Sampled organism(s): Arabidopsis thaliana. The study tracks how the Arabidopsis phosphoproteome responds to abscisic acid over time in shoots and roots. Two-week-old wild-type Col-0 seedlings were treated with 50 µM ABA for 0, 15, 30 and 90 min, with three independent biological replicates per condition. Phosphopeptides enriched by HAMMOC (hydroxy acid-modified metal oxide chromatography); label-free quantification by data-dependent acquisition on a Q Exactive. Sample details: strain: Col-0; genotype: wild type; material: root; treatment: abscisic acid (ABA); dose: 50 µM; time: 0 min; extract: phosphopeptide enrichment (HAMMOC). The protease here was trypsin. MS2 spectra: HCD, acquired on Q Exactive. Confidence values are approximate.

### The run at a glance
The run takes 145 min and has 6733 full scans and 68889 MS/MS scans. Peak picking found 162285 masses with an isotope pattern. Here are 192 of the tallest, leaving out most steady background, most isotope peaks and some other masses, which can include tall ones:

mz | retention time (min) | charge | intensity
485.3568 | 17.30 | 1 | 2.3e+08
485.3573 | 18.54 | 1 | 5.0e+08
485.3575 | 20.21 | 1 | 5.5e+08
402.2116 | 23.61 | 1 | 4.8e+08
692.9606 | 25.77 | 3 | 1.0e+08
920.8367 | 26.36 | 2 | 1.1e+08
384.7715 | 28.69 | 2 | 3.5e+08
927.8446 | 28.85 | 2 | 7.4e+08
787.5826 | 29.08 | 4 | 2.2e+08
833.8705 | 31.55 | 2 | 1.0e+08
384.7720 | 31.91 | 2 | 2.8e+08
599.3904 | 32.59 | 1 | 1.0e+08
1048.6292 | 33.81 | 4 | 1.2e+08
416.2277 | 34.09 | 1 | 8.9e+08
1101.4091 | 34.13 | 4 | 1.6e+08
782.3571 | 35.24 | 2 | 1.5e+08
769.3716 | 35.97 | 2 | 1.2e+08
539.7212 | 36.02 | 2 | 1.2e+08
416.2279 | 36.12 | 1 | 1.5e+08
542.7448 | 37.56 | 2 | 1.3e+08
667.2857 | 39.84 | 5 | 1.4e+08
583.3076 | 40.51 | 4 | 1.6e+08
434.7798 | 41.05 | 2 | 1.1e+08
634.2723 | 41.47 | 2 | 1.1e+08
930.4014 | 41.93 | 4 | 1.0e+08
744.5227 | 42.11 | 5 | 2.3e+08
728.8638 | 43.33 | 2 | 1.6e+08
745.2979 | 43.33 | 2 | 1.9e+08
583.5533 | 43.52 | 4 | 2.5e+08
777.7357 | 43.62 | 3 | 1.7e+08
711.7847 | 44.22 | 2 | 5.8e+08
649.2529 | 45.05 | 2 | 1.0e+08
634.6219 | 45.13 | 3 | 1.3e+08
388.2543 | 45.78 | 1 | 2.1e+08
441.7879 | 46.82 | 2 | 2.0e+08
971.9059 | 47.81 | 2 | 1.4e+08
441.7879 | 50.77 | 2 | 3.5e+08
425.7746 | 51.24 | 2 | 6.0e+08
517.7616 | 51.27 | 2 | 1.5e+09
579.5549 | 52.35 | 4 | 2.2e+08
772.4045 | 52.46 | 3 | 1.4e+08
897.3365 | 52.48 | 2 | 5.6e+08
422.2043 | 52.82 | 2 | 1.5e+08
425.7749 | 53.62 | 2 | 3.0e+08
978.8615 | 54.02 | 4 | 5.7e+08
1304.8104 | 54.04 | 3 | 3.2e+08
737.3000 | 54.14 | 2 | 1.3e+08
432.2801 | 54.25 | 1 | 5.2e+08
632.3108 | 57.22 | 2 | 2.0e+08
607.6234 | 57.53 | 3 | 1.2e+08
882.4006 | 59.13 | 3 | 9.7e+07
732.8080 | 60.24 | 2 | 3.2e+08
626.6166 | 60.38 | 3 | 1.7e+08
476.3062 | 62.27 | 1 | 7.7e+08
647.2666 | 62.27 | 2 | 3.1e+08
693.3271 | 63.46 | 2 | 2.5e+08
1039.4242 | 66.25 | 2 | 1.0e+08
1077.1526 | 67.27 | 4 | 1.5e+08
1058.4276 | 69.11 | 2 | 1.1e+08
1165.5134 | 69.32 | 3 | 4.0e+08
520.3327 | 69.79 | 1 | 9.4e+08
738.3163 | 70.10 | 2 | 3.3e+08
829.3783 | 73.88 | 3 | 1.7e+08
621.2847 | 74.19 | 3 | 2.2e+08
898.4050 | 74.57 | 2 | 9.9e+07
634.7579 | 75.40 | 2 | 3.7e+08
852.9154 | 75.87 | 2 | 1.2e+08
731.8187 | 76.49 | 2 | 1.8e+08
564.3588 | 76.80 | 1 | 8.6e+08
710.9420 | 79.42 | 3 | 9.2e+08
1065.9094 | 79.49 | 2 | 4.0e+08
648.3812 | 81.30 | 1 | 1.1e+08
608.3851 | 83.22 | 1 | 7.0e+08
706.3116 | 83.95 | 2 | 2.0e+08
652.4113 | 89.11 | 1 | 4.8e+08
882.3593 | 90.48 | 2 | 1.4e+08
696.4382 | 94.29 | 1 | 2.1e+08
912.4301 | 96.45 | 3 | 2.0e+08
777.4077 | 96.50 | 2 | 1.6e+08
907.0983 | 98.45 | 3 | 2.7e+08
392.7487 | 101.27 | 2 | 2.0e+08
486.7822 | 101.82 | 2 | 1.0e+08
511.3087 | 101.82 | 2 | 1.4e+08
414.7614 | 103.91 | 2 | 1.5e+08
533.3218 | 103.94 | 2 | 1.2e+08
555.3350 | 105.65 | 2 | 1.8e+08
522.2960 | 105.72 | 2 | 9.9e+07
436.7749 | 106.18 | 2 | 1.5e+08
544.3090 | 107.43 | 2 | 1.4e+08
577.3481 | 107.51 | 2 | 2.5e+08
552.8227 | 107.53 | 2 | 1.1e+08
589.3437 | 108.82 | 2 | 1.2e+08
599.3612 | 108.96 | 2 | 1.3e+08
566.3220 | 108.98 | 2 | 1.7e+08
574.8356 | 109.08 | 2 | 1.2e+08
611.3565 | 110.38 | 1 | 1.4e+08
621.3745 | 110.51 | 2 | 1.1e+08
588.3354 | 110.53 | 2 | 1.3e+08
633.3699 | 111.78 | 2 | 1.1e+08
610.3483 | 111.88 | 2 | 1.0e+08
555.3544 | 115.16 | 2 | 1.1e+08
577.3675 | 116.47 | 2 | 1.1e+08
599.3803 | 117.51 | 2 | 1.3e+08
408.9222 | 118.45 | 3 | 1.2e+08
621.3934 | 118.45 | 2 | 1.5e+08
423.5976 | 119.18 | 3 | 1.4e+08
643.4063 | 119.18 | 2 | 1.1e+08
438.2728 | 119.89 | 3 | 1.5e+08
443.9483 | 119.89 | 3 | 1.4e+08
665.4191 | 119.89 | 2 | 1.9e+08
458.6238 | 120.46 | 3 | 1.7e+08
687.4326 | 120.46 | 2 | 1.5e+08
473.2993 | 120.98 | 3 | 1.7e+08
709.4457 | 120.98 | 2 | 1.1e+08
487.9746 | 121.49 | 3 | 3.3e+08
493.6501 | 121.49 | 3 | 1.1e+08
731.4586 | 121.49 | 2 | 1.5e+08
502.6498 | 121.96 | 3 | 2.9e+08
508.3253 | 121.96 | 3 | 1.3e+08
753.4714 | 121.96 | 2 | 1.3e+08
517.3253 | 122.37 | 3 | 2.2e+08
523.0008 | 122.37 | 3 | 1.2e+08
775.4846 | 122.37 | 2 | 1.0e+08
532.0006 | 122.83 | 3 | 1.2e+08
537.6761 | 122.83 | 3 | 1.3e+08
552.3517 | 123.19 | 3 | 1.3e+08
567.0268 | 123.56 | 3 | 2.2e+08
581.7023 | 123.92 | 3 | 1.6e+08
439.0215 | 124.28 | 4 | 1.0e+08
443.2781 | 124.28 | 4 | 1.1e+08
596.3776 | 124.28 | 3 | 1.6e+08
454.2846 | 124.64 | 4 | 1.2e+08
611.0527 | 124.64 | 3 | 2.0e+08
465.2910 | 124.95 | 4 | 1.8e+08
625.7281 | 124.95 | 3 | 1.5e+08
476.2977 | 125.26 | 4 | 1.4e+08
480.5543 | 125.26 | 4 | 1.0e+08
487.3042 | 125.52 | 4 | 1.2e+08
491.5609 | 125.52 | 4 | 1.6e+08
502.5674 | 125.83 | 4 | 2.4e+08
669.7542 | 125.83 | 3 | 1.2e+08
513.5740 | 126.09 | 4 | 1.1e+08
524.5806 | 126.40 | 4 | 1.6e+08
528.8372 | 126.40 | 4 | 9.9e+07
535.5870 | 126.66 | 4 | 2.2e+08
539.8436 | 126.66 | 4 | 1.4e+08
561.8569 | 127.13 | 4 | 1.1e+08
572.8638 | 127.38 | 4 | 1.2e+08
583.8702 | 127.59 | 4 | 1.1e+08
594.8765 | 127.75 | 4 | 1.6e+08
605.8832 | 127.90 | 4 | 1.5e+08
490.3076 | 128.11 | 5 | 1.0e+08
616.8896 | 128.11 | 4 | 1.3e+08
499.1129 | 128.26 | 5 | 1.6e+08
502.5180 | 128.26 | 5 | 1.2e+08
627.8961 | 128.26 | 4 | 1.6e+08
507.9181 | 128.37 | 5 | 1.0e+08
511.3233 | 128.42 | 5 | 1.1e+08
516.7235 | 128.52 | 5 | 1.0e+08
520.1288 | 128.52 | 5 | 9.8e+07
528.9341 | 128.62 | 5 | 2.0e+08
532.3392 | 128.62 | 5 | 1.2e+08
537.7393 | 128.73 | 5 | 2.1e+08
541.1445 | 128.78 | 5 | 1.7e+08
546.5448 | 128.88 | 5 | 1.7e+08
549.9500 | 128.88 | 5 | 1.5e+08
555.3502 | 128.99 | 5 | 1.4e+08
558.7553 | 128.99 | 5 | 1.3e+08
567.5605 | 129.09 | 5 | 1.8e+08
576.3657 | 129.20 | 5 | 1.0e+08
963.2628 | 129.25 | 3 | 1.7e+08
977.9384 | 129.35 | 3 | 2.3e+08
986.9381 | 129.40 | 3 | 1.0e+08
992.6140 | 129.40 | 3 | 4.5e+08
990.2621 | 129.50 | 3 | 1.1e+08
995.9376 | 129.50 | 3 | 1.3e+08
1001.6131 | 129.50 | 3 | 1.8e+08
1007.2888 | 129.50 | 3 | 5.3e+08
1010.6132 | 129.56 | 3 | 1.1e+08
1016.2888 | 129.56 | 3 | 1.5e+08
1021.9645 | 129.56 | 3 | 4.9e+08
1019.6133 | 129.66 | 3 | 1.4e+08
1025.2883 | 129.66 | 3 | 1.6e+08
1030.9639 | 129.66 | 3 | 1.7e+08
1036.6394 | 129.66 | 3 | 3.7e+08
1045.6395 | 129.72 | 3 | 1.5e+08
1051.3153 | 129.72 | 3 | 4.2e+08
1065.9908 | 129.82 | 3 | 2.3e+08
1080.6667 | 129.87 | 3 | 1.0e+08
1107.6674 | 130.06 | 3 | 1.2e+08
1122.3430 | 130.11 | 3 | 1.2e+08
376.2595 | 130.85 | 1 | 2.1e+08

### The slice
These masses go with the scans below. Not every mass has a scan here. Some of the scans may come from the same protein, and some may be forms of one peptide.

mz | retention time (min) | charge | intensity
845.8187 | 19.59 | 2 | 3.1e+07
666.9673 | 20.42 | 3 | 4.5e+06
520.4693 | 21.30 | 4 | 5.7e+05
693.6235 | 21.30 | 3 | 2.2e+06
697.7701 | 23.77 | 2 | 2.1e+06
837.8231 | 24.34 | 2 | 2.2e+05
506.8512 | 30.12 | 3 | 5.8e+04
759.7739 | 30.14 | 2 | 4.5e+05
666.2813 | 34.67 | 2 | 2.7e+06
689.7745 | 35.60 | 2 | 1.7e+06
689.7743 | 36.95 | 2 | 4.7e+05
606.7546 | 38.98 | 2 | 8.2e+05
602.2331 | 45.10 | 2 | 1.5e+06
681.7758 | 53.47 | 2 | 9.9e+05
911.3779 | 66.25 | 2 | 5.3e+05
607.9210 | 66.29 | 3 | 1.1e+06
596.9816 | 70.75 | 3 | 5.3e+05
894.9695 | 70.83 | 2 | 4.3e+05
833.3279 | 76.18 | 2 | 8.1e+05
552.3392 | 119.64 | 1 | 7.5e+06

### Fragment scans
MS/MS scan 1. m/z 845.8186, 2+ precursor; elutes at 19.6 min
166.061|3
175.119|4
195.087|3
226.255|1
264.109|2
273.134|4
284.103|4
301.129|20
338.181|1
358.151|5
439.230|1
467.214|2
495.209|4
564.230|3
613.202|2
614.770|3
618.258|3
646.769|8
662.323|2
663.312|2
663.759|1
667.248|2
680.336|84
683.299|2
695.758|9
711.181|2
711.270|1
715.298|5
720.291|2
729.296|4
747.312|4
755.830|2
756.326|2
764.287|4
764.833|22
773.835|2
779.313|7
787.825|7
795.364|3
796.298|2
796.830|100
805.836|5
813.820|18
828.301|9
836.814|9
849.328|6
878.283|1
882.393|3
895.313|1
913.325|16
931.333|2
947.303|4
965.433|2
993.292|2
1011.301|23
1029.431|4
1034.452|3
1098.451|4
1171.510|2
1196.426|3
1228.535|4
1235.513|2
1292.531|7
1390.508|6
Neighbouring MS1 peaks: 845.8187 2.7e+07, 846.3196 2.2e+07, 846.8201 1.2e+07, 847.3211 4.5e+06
Peaks accounted for: 175.119 -> y1, 338.181 -> y2, 439.230 -> y3, 680.336 -> y6, 795.364 -> y7, 882.393 -> y8, 1029.431 -> y9, 1196.426 -> y10, 667.248 -> y11++, 1390.508 -> y12, 695.758 -> y12++, 764.287 -> y13++, 301.129 -> b2, 358.151 -> b3, 495.209 -> b4, 1011.301 -> b8, 662.323 -> y6-H2O, 663.312 -> y6-NH3, 965.433 -> y9-CH4SO, 1098.451 -> y10-H3PO4, 1235.513 -> y11-H3PO4, 618.258 -> y11-H3PO4++, 1292.531 -> y12-H3PO4, 646.769 -> y12-H3PO4++, 663.759 -> y12-CH4SO++, 715.298 -> y13-H3PO4++, 564.230 -> b5-H3PO4, 711.270 -> b6-H3PO4, 913.325 -> b8-H3PO4, 947.303 -> b8-CH4SO, 993.292 -> b8-H2O, 273.134 -> a2, 467.214 -> a4, 796.830 -> prec-H3PO4++, 813.820 -> prec-CH4SO++, 836.814 -> prec-H2O++, 195.087 -> int. HG
Suggested sequence: YHGHS(+79.97)M(+15.99)SDPGSTYR - 0.99

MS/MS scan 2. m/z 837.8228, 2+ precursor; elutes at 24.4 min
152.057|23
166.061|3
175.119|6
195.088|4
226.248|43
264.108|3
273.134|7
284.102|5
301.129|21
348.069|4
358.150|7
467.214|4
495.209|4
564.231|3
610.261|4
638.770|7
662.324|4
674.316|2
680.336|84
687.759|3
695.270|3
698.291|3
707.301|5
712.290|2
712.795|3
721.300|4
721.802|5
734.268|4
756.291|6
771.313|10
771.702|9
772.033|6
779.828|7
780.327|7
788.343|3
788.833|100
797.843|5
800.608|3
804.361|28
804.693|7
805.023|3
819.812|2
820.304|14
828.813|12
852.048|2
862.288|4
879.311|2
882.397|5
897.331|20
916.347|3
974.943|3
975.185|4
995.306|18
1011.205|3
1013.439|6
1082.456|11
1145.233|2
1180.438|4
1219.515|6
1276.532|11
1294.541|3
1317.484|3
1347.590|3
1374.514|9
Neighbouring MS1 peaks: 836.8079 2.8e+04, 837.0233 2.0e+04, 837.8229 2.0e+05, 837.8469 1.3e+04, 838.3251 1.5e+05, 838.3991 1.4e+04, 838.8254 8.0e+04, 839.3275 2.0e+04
Compared with scan 1, this peptide measures about 15.99 Da lighter. Shared peaks include scan 1's b2, b3, b4, y1, y6 and y8. Moved by the same mass, divided by the ion's charge: scan 1's b8 to 995.306, y9 to 1013.439, y10 to 1180.438, y12 to 1374.514, y12++ to 687.759.
Peaks accounted for: 175.119 -> y1, 680.336 -> y6, 882.397 -> y8, 1013.439 -> y9, 1180.438 -> y10, 1317.484 -> y11, 1374.514 -> y12, 687.759 -> y12++, 756.291 -> y13++, 301.129 -> b2, 358.150 -> b3, 495.209 -> b4, 995.306 -> b8, 662.324 -> y6-H2O, 1082.456 -> y10-H3PO4, 1219.515 -> y11-H3PO4, 610.261 -> y11-H3PO4++, 1276.532 -> y12-H3PO4, 638.770 -> y12-H3PO4++, 707.301 -> y13-H3PO4++, 564.231 -> b5-H3PO4, 695.270 -> b6-H3PO4, 897.331 -> b8-H3PO4, 273.134 -> a2, 467.214 -> a4, 788.833 -> prec-H3PO4++, 828.813 -> prec-H2O++, 195.088 -> int. HG
Suggested sequence: YHGHS(+79.97)MSDPGSTYR - 0.99

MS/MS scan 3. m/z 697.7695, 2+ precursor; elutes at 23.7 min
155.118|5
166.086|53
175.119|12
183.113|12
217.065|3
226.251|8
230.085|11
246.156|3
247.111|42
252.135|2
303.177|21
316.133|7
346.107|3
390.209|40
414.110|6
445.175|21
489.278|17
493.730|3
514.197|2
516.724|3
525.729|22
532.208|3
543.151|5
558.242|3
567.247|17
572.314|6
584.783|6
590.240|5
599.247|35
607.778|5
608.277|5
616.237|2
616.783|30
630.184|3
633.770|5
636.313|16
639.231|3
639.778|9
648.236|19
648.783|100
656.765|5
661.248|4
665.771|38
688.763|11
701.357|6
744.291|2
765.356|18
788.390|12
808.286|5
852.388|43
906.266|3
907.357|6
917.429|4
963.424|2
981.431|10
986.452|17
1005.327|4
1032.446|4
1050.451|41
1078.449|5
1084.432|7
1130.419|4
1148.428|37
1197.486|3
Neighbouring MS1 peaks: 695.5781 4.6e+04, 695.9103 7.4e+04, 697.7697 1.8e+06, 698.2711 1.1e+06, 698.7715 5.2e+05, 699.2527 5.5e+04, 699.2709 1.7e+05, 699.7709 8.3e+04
Peaks accounted for: 175.119 -> y1, 246.156 -> y2, 303.177 -> y3, 390.209 -> y4, 489.278 -> y5, 636.313 -> y6, 765.356 -> y7, 852.388 -> y8, 981.431 -> y9, 1148.428 -> y10, 648.236 -> y11++, 247.111 -> b2, 414.110 -> b3, 543.151 -> b4, 630.184 -> b5, 906.266 -> b7, 1005.327 -> b8, 572.314 -> y6-CH4SO, 701.357 -> y7-CH4SO, 788.390 -> y8-CH4SO, 917.429 -> y9-CH4SO, 963.424 -> y9-H2O, 1050.451 -> y10-H3PO4, 1084.432 -> y10-CH4SO, 1130.419 -> y10-H2O, 525.729 -> y10-H3PO4++, 1197.486 -> y11-H3PO4, 599.247 -> y11-H3PO4++, 616.237 -> y11-CH4SO++, 639.231 -> y11-H2O++, 183.113 -> b2-CH4SO, 316.133 -> b3-H3PO4, 445.175 -> b4-H3PO4, 532.208 -> b5-H3PO4, 661.248 -> b6-H3PO4, 808.286 -> b7-H3PO4, 907.357 -> b8-H3PO4, 648.783 -> prec-H3PO4++, 665.771 -> prec-CH4SO++, 688.763 -> prec-H2O++
Suggested sequence: VM(+15.99)S(+79.97)ESEM(+15.99)VSGAR - 0.99

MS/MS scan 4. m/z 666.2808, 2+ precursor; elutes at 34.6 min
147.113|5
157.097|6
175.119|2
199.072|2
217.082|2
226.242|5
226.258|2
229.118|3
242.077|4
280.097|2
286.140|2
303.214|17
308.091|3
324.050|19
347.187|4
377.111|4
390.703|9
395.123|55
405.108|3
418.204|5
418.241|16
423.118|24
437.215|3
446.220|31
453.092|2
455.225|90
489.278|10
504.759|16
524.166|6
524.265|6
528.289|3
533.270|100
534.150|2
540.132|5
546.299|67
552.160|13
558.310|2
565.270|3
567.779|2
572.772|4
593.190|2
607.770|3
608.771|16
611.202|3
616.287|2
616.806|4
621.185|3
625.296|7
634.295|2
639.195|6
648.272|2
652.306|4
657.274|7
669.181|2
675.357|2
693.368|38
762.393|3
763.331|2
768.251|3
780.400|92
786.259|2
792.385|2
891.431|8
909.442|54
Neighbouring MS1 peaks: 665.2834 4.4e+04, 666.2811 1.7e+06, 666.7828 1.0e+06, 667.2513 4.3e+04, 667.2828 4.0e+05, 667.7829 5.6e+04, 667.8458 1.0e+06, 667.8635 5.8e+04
Peaks accounted for: 147.113 -> y1, 303.214 -> y2, 418.241 -> y3, 489.278 -> y4, 546.299 -> y5, 693.368 -> y6, 347.187 -> y6++, 780.400 -> y7, 390.703 -> y7++, 909.442 -> y8, 455.225 -> y8++, 504.759 -> y9++, 533.270 -> y10++, 608.771 -> y11++, 324.050 -> b3, 423.118 -> b4, 552.160 -> b5, 639.195 -> b6, 786.259 -> b7, 528.289 -> y5-H2O, 675.357 -> y6-H2O, 762.393 -> y7-H2O, 891.431 -> y8-H2O, 446.220 -> y8-H2O++, 524.265 -> y10-H2O++, 405.108 -> b4-H2O, 534.150 -> b5-H2O, 621.185 -> b6-H2O, 768.251 -> b7-H2O, 395.123 -> a4, 524.166 -> a5, 611.202 -> a6, 657.274 -> prec-H2O++, 157.097 -> int. GV, 199.072 -> int. ES-H2O, 217.082 -> int. ES, 229.118 -> int. VE, 286.140 -> int. GVE, 308.091 -> int. C(+47.98)GV
Suggested sequence: DC(+47.98)GVESFGADRK - 0.90

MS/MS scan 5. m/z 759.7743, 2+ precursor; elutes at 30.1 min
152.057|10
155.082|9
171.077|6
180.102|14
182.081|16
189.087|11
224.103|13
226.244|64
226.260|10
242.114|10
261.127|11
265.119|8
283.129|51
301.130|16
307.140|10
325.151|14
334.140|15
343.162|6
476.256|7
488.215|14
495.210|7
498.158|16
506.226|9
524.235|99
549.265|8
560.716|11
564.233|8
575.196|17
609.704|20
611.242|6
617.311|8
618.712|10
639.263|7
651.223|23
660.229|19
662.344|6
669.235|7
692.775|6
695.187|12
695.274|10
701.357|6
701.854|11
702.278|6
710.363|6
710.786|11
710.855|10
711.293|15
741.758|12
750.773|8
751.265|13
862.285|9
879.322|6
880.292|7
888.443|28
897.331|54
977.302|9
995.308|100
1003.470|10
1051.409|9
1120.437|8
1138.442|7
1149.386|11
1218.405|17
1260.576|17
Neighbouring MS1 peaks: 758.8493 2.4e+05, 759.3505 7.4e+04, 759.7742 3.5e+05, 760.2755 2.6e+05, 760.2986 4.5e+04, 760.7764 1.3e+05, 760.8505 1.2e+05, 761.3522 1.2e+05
Relative to scan 2, this peptide measures about 156.10 Da lighter. Recurring here: that scan's b2, b4 and b8. Shifted by that mass: scan 2's y6 to 524.235 (y5 here), y12 to 1218.405 (y11 here).
Peaks accounted for: 182.081 -> y1, 283.129 -> y2, 524.235 -> y5, 639.263 -> y6, 1218.405 -> y11, 301.130 -> b2, 495.210 -> b4, 995.308 -> b8, 498.158 -> b8++, 1149.386 -> b10, 575.196 -> b10++, 618.712 -> b11++, 669.235 -> b12++, 265.119 -> y2-H2O, 506.226 -> y5-H2O, 1120.437 -> y11-H3PO4, 564.233 -> b5-H3PO4, 695.274 -> b6-H3PO4, 897.331 -> b8-H3PO4, 977.302 -> b8-H2O, 1051.409 -> b10-H3PO4, 1138.442 -> b11-H3PO4, 660.229 -> b12-H2O++, 710.786 -> prec-H3PO4++, 750.773 -> prec-H2O++, 751.265 -> prec-NH3++, 155.082 -> int. PG, 171.077 -> int. ST-H2O, 189.087 -> int. ST, 224.103 -> int. PGS-H2O, 242.114 -> int. PGS, 343.162 -> int. PGST, 711.293 -> prec-H3PO4++ iso1
Suggested sequence: YHGHS(+79.97)MSDPGSTY - 0.95

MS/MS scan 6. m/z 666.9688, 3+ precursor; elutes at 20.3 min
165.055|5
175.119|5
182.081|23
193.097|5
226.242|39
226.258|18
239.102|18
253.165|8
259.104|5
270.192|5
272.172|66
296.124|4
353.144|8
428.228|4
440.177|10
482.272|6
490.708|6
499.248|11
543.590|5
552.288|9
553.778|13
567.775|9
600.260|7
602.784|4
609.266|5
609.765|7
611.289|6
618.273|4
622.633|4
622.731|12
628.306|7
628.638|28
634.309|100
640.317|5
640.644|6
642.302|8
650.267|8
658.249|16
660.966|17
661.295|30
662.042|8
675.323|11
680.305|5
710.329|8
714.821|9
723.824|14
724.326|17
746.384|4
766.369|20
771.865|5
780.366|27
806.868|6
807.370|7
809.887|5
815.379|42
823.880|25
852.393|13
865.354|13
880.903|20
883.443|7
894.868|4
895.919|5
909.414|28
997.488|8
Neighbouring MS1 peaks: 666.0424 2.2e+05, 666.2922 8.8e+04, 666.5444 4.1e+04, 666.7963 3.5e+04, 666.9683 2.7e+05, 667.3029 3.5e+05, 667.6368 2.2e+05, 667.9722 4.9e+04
Peaks accounted for: 175.119 -> y1, 272.172 -> y2, 650.267 -> y5, 865.354 -> y7, 270.192 -> b2, 482.272 -> b4, 746.384 -> b6, 883.443 -> b7, 997.488 -> b8, 499.248 -> b8++, 567.775 -> b9++, 611.289 -> b10++, 675.323 -> b11++, 552.288 -> y5-H3PO4, 710.329 -> y12-H3PO4++, 253.165 -> b2-NH3, 602.784 -> b10-NH3++, 771.865 -> b13-H2O++, 815.379 -> b14-H3PO4++, 634.309 -> prec-H3PO4+++, 660.966 -> prec-H2O+++, 661.295 -> prec-NH3+++
Suggested sequence: IRPDTYHNHSQPNS(+79.97)PR - 0.99

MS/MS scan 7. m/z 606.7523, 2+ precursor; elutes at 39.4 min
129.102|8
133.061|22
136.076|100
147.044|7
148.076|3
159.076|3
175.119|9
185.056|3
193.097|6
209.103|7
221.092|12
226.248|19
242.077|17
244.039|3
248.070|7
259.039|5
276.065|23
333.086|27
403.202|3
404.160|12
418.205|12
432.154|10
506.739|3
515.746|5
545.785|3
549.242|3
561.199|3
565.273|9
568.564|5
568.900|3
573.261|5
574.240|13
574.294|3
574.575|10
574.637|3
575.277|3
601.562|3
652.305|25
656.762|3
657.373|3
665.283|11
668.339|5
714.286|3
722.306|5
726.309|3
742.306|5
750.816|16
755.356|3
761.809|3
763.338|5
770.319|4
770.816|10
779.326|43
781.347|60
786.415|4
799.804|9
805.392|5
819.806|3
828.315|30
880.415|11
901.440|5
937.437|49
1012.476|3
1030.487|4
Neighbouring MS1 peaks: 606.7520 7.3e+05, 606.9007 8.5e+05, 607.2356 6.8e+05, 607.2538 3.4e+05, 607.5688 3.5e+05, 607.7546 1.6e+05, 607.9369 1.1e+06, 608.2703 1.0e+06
Peaks accounted for: 175.119 -> y1, 418.205 -> y4, 565.273 -> y5, 652.305 -> y6, 781.347 -> y7, 880.415 -> y8, 937.437 -> y9, 549.242 -> y10++, 276.065 -> b2, 333.086 -> b3, 432.154 -> b4, 561.199 -> b5, 763.338 -> y7-H2O, 248.070 -> a2, 404.160 -> a4
Suggested sequence: DC(+57.02)GVESFGADR - 0.99

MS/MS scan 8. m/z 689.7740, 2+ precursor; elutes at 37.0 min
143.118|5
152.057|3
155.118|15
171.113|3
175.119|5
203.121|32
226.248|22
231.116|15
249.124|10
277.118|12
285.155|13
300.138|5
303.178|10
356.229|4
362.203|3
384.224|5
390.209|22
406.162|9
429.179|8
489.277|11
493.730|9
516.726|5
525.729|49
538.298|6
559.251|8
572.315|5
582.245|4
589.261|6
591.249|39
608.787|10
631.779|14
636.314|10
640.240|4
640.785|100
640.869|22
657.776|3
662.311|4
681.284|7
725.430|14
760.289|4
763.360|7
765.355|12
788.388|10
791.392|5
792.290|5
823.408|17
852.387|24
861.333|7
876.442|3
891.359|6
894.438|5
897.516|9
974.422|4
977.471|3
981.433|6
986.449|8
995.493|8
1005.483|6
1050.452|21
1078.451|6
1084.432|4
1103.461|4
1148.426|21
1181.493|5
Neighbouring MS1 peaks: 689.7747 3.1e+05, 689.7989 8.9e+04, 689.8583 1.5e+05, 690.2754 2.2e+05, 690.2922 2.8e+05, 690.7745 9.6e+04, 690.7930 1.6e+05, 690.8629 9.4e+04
Compared with scan 3, this peptide measures about 15.99 Da lighter. The peaks in common include that scan's y3, y4, y5, y6, y7, y8, y9 and y10. Shifted by that mass, divided by the ion's charge: scan 3's b2 to 231.116, y11++ to 640.240.
Peaks accounted for: 175.119 -> y1, 303.178 -> y3, 390.209 -> y4, 489.277 -> y5, 636.314 -> y6, 765.355 -> y7, 852.387 -> y8, 981.433 -> y9, 1148.426 -> y10, 640.240 -> y11++, 231.116 -> b2, 572.315 -> y6-CH4SO, 788.388 -> y8-CH4SO, 1050.452 -> y10-H3PO4, 1084.432 -> y10-CH4SO, 525.729 -> y10-H3PO4++, 1181.493 -> y11-H3PO4, 591.249 -> y11-H3PO4++, 300.138 -> b3-H3PO4, 429.179 -> b4-H3PO4, 792.290 -> b7-H3PO4, 891.359 -> b8-H3PO4, 203.121 -> a2, 640.785 -> prec-H3PO4++, 657.776 -> prec-CH4SO++
Suggested sequence: VMS(+79.97)ESEM(+15.99)VSGAR - 0.99

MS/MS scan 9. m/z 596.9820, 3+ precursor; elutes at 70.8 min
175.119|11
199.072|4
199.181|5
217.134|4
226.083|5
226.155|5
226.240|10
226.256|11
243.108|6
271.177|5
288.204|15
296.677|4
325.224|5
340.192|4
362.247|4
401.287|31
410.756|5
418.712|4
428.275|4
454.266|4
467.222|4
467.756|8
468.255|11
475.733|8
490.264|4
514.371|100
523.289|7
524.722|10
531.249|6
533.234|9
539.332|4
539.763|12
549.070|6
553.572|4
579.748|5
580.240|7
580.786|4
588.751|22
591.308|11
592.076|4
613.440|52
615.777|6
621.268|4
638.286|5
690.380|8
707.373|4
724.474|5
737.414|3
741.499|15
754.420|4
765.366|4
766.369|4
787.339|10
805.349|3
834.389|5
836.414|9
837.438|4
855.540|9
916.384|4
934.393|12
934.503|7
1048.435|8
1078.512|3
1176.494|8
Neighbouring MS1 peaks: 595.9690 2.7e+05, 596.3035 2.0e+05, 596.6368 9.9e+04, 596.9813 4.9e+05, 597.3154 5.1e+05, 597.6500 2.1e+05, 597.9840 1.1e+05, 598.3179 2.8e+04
Peaks accounted for: 175.119 -> y1, 288.204 -> y2, 401.287 -> y3, 514.371 -> y4, 613.440 -> y5, 741.499 -> y6, 855.540 -> y7, 428.275 -> y7++, 226.155 -> b2, 325.224 -> b3, 454.266 -> b4, 621.268 -> b5, 805.349 -> b7, 934.393 -> b8, 1048.435 -> b9, 524.722 -> b9++, 1176.494 -> b10, 588.751 -> b10++, 638.286 -> b11++, 271.177 -> y2-NH3, 724.474 -> y6-NH3, 523.289 -> b5-H3PO4, 707.373 -> b7-H3PO4, 787.339 -> b7-H2O, 836.414 -> b8-H3PO4, 916.384 -> b8-H2O, 418.712 -> b8-H3PO4++, 475.733 -> b9-H3PO4++, 1078.512 -> b10-H3PO4, 539.763 -> b10-H3PO4++, 579.748 -> b10-H2O++, 580.240 -> b10-NH3++, 591.308 -> prec-NH3+++, 243.108 -> int. NQ
Suggested sequence: KPVES(+79.97)PSENQVLILR - 0.99

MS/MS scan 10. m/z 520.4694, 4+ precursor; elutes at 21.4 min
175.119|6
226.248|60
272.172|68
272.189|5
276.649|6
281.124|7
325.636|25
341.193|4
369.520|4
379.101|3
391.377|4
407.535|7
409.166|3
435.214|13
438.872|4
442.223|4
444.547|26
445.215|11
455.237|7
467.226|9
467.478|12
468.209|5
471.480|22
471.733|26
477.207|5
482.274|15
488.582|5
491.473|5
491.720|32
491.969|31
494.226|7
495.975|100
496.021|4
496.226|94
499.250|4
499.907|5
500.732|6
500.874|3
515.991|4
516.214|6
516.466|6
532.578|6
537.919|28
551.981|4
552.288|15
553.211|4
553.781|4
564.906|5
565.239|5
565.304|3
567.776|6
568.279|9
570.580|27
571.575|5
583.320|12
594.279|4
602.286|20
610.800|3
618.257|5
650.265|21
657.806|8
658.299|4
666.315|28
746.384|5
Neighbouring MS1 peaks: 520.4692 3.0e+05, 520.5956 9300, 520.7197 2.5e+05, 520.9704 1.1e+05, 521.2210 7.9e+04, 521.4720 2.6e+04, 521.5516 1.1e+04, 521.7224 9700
Relative to scan 6, the neutral mass is about 79.96 Da heavier. The peaks in common include scan 6's b4, b6, b8++, b9++, y1, y2 and y5.
Peaks accounted for: 175.119 -> y1, 272.172 -> y2, 553.211 -> y4, 650.265 -> y5, 325.636 -> y5++, 482.274 -> b4, 583.320 -> b5, 746.384 -> b6, 442.223 -> b7++, 499.250 -> b8++, 567.776 -> b9++, 477.207 -> b11+++, 341.193 -> y3-H3PO4, 455.237 -> y4-H3PO4, 552.288 -> y5-H3PO4, 276.649 -> y5-H3PO4++, 618.257 -> y10-H3PO4++, 565.304 -> b5-H2O, 602.286 -> b10-H3PO4++, 666.315 -> b11-H3PO4++, 495.975 -> prec-H3PO4++++, 516.214 -> prec-NH3++++, 379.101 -> int. PNS(+79.97), 496.226 -> prec-H3PO4++++ iso1, 516.466 -> prec-NH3++++ iso1, 568.279 -> b9++ iso1
Suggested sequence: IRPDTYHNHS(+79.97)QPNS(+79.97)PR - 0.99

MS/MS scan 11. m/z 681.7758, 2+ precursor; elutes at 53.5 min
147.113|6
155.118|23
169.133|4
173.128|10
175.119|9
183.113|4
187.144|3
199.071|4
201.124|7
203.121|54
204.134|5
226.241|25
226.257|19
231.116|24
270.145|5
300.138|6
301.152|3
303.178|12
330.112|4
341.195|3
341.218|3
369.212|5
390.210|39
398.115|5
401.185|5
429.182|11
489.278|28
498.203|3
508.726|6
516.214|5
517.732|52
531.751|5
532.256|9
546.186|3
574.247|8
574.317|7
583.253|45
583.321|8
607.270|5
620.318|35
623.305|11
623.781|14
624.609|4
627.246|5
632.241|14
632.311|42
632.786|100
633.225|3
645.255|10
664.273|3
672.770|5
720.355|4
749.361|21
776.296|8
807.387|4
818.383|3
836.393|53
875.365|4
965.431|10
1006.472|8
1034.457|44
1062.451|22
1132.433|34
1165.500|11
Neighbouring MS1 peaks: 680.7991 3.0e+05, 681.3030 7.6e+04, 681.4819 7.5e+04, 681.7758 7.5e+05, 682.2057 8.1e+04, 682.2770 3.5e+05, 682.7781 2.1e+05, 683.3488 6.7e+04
Relative to scan 8, this peptide measures about 16.00 Da lighter. Recurring here: scan 8's b2, y1, y3, y4 and y5. Moved by the same mass: scan 8's y6 to 620.318, y7 to 749.361, y8 to 836.393, y9 to 965.431, y10 to 1132.433.
Peaks accounted for: 175.119 -> y1, 303.178 -> y3, 390.210 -> y4, 489.278 -> y5, 620.318 -> y6, 749.361 -> y7, 836.393 -> y8, 965.431 -> y9, 1132.433 -> y10, 632.241 -> y11++, 231.116 -> b2, 398.115 -> b3, 818.383 -> y8-H2O, 1034.457 -> y10-H3PO4, 517.732 -> y10-H3PO4++, 1165.500 -> y11-H3PO4, 583.253 -> y11-H3PO4++, 300.138 -> b3-H3PO4, 429.182 -> b4-H3PO4, 516.214 -> b5-H3PO4, 645.255 -> b6-H3PO4, 776.296 -> b7-H3PO4, 875.365 -> b8-H3PO4, 203.121 -> a2, 632.786 -> prec-H3PO4++, 672.770 -> prec-H2O++
Suggested sequence: VMS(+79.97)ESEMVSGAR - 0.99

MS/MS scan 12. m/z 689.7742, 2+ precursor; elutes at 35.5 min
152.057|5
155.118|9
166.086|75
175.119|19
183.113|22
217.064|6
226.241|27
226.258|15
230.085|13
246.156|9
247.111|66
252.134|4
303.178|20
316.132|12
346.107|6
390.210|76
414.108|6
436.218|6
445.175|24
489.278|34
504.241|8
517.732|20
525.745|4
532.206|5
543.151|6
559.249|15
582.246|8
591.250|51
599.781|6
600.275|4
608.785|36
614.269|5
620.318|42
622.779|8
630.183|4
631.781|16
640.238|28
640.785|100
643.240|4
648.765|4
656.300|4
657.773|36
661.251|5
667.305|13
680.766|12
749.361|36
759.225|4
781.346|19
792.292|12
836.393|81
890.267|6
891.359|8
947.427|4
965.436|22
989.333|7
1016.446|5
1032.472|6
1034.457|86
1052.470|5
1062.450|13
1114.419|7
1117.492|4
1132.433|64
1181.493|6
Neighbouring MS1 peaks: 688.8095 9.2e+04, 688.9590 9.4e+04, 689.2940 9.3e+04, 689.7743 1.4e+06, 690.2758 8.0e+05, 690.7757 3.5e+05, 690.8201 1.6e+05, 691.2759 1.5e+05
Same precursor as scan 8, but 2 min earlier. A modification may sit on another residue here, which would move the fragments between the two sites. The peaks in common include that scan's y1, y3, y4, y5 and y11++.
Peaks accounted for: 175.119 -> y1, 246.156 -> y2, 303.178 -> y3, 390.210 -> y4, 489.278 -> y5, 620.318 -> y6, 749.361 -> y7, 836.393 -> y8, 965.436 -> y9, 1132.433 -> y10, 640.238 -> y11++, 247.111 -> b2, 414.108 -> b3, 543.151 -> b4, 630.183 -> b5, 759.225 -> b6, 890.267 -> b7, 989.333 -> b8, 947.427 -> y9-H2O, 1034.457 -> y10-H3PO4, 1114.419 -> y10-H2O, 517.732 -> y10-H3PO4++, 1181.493 -> y11-H3PO4, 591.250 -> y11-H3PO4++, 183.113 -> b2-CH4SO, 316.132 -> b3-H3PO4, 445.175 -> b4-H3PO4, 532.206 -> b5-H3PO4, 661.251 -> b6-H3PO4, 792.292 -> b7-H3PO4, 891.359 -> b8-H3PO4, 640.785 -> prec-H3PO4++, 657.773 -> prec-CH4SO++, 680.766 -> prec-H2O++
Suggested sequence: VM(+15.99)S(+79.97)ESEMVSGAR - 0.99

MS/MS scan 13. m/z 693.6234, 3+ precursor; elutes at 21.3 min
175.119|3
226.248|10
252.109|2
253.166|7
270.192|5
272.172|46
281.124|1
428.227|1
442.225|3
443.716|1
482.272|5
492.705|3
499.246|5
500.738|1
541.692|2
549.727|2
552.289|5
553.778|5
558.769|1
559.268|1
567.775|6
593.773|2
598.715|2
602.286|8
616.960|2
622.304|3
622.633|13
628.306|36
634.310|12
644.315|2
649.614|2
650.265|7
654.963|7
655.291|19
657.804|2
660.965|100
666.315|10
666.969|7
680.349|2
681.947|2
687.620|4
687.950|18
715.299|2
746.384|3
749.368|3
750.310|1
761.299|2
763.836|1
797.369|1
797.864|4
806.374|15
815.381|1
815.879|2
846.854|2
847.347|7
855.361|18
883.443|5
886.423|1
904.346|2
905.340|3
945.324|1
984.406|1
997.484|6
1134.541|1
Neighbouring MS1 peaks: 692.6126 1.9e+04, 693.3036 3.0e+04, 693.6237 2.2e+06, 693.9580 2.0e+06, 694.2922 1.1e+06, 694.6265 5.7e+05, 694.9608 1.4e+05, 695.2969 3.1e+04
The same neutral mass as scan 10, at another charge and at about the same time. The peaks in common include that scan's b4, b6, b7++, b8++, b9++, y1, y2 and y5.
Peaks accounted for: 175.119 -> y1, 272.172 -> y2, 650.265 -> y5, 945.324 -> y7, 541.692 -> y8++, 598.715 -> y9++, 905.340 -> y14++, 270.192 -> b2, 482.272 -> b4, 746.384 -> b6, 883.443 -> b7, 442.225 -> b7++, 997.484 -> b8, 499.246 -> b8++, 1134.541 -> b9, 567.775 -> b9++, 715.299 -> b11++, 763.836 -> b12++, 904.346 -> b14++, 552.289 -> y5-H3PO4, 680.349 -> y6-H3PO4, 761.299 -> y6-NH3, 847.347 -> y7-H3PO4, 984.406 -> y8-H3PO4, 492.705 -> y8-H3PO4++, 549.727 -> y9-H3PO4++, 750.310 -> y12-H3PO4++, 253.166 -> b2-NH3, 558.769 -> b9-H2O++, 602.286 -> b10-H3PO4++, 666.315 -> b11-H3PO4++, 855.361 -> b14-H3PO4++, 660.965 -> prec-H3PO4+++, 687.620 -> prec-H2O+++, 687.950 -> prec-NH3+++, 252.109 -> int. HN, 559.268 -> b9-H2O++ iso1
Suggested sequence: IRPDTYHNHS(+79.97)QPNS(+79.97)PR - 0.99

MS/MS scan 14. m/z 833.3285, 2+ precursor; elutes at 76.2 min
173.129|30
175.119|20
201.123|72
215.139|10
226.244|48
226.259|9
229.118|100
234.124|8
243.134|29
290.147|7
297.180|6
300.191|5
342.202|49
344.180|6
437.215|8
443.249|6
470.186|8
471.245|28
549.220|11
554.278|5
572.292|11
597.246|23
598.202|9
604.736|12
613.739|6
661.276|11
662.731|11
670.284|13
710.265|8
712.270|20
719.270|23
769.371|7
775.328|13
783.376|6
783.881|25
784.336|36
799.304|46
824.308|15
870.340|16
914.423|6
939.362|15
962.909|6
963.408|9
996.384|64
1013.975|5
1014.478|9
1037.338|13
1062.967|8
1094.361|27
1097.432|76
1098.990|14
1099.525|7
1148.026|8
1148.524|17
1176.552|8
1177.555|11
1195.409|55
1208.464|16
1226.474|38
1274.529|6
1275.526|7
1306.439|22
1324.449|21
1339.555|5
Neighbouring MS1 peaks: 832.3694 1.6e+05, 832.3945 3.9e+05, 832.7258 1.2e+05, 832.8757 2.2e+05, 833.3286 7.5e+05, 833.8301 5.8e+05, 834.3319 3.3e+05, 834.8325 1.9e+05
Peaks accounted for: 175.119 -> y1, 290.147 -> y2, 437.215 -> y3, 597.246 -> y4, 712.270 -> y5, 799.304 -> y6, 870.340 -> y7, 1037.338 -> y8, 1094.361 -> y9, 1195.409 -> y10, 598.202 -> y10++, 1324.449 -> y11, 662.731 -> y11++, 719.270 -> y12++, 229.118 -> b2, 342.202 -> b3, 471.245 -> b4, 572.292 -> b5, 939.362 -> y8-H3PO4, 470.186 -> y8-H3PO4++, 996.384 -> y9-H3PO4, 1097.432 -> y10-H3PO4, 549.220 -> y10-H3PO4++, 1226.474 -> y11-H3PO4, 1306.439 -> y11-H2O, 613.739 -> y11-H3PO4++, 1339.555 -> y12-H3PO4, 670.284 -> y12-H3PO4++, 710.265 -> y12-H2O++, 554.278 -> b5-H2O, 769.371 -> b8-H3PO4, 201.123 -> a2, 443.249 -> a4, 784.336 -> prec-H3PO4++, 215.139 -> int. LE-CO, 243.134 -> int. LE, 344.180 -> int. LET
Suggested sequence: DLLETGS(+79.97)ASDC(+57.02)FDR - 0.99

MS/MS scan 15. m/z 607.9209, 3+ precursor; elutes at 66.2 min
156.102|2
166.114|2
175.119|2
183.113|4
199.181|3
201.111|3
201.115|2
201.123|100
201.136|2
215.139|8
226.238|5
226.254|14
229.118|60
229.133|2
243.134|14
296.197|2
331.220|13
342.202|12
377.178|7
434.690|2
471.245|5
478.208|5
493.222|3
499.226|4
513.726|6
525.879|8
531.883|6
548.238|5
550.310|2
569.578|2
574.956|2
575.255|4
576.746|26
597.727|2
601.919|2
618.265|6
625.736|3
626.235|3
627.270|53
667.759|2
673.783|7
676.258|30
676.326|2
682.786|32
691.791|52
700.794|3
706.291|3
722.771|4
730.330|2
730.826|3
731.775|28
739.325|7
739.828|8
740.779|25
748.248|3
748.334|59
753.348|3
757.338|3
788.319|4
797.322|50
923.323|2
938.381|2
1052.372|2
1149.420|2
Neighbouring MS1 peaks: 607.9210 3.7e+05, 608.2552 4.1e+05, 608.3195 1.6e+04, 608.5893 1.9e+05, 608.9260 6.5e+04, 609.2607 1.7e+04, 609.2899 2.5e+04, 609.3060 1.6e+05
Against scan 14, the neutral mass is about 156.10 Da heavier. Shared peaks include scan 14's b2, b3, b4 and y1. Shifted by that mass, divided by the ion's charge: that scan's y4 to 753.348 (y5 here), y10++ to 676.258 (y11++ here), y11++ to 740.779 (y12++ here), y12++ to 797.322 (y13++ here).
Peaks accounted for: 175.119 -> y1, 331.220 -> y2, 166.114 -> y2++, 753.348 -> y5, 377.178 -> y5++, 434.690 -> y6++, 478.208 -> y7++, 513.726 -> y8++, 625.736 -> y10++, 676.258 -> y11++, 740.779 -> y12++, 797.322 -> y13++, 531.883 -> y13+++, 569.578 -> y14+++, 229.118 -> b2, 342.202 -> b3, 471.245 -> b4, 938.381 -> y7-NH3, 548.238 -> y9-H3PO4++, 576.746 -> y10-H3PO4++, 627.270 -> y11-H3PO4++, 691.791 -> y12-H3PO4++, 731.775 -> y12-H2O++, 748.334 -> y13-H3PO4++, 788.319 -> y13-H2O++, 201.123 -> a2, 601.919 -> prec-H2O+++, 215.139 -> int. LE-CO, 243.134 -> int. LE, 626.235 -> y10++ iso1
Suggested sequence: DLLETGS(+79.97)ASDC(+57.02)FDRR - 0.99

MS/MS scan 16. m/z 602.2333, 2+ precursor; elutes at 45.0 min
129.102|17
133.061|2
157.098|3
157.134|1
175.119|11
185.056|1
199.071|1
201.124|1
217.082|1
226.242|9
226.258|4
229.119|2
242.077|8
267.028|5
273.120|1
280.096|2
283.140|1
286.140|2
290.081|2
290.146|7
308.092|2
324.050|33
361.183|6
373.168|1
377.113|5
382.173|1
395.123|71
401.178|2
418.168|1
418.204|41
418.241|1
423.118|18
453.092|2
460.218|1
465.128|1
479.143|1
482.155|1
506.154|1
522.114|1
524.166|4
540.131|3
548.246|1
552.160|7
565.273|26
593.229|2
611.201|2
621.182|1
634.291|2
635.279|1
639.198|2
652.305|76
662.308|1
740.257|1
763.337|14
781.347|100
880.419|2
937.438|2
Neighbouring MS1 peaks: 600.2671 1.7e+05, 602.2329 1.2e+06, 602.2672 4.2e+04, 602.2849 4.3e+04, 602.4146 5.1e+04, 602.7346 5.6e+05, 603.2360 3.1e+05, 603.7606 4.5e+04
Against scan 7, the neutral mass is about 9.04 Da lighter. The peaks in common include that scan's y1, y4, y5, y6, y7, y8 and y9. Moved by the same mass: that scan's b2 to 267.028, b3 to 324.050, b4 to 423.118, b5 to 552.160.
Peaks accounted for: 175.119 -> y1, 290.146 -> y2, 361.183 -> y3, 418.204 -> y4, 565.273 -> y5, 283.140 -> y5++, 652.305 -> y6, 781.347 -> y7, 880.419 -> y8, 937.438 -> y9, 267.028 -> b2, 324.050 -> b3, 423.118 -> b4, 552.160 -> b5, 639.198 -> b6, 273.120 -> y2-NH3, 401.178 -> y4-NH3, 548.246 -> y5-NH3, 634.291 -> y6-H2O, 635.279 -> y6-NH3, 763.337 -> y7-H2O, 382.173 -> y7-H2O++, 460.218 -> y9-H2O++, 621.182 -> b6-H2O, 395.123 -> a4, 524.166 -> a5, 611.201 -> a6, 593.229 -> prec-H2O++, 129.102 -> int. GV-CO, 157.098 -> int. GV, 199.071 -> int. ES-H2O, 201.124 -> int. VE-CO, 217.082 -> int. ES, 229.119 -> int. VE, 286.140 -> int. GVE, 308.092 -> int. C(+47.98)GV
Suggested sequence: DC(+47.98)GVESFGADR - 0.90

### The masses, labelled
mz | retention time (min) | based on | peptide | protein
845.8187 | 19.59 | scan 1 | YHGHS(+79.97)M(+15.99)SDPGSTYR | IAR4 (or a close relative)
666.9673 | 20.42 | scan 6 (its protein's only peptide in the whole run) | IRPDTYHNHSQPNS(+79.97)PR | ALKBH10B (rests on one peptide)
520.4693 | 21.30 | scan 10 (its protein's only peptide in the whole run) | IRPDTYHNHS(+79.97)QPNS(+79.97)PR | ALKBH10B (rests on one peptide)
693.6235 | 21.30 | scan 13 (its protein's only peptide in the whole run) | IRPDTYHNHS(+79.97)QPNS(+79.97)PR | ALKBH10B (rests on one peptide)
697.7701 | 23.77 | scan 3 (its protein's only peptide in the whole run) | VM(+15.99)S(+79.97)ESEM(+15.99)VSGAR | RING-type E3 ubiquitin transferase (F4IEK8) (rests on one peptide)
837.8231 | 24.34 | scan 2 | YHGHS(+79.97)MSDPGSTYR | IAR4 (or a close relative)
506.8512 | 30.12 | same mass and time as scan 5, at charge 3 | YHGHS(+79.97)MSDPGSTY | IAR4 (or a close relative)
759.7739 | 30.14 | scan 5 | YHGHS(+79.97)MSDPGSTY | IAR4 (or a close relative)
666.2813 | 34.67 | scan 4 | DC(+47.98)GVESFGADRK | IAR4
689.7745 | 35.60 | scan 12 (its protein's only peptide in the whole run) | VM(+15.99)S(+79.97)ESEMVSGAR | RING-type E3 ubiquitin transferase (F4IEK8) (rests on one peptide)
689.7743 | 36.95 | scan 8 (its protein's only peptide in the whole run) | VMS(+79.97)ESEM(+15.99)VSGAR | RING-type E3 ubiquitin transferase (F4IEK8) (rests on one peptide)
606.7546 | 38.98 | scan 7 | DC(+57.02)GVESFGADR | IAR4
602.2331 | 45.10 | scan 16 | DC(+47.98)GVESFGADR | IAR4
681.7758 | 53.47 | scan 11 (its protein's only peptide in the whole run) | VMS(+79.97)ESEMVSGAR | RING-type E3 ubiquitin transferase (F4IEK8) (rests on one peptide)
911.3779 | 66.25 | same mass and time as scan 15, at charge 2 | DLLETGS(+79.97)ASDC(+57.02)FDRR | At1g12460
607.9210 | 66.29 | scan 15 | DLLETGS(+79.97)ASDC(+57.02)FDRR | At1g12460
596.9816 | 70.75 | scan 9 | KPVES(+79.97)PSENQVLILR | At1g12460
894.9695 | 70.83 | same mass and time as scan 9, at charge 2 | KPVES(+79.97)PSENQVLILR | At1g12460
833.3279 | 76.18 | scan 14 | DLLETGS(+79.97)ASDC(+57.02)FDR | At1g12460
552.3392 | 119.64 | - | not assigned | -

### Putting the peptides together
- Scans 1, 2, 4, 5, 7 and 16: 4 peptides of Pyruvate dehydrogenase E1 component subunit alpha-2, mitochondrial (IAR4, Q8H1Y0). These scans cover residues 292-305 and 375-386 of its 393 residues. 2 of the peptides could also come from a close relative.
- Scans 9, 14 and 15: 3 peptides of Probable LRR receptor-like serine/threonine-protein kinase At1g12460 (At1g12460, C0LGE4). These scans cover residues 803-817 and 822-836 of its 882 residues.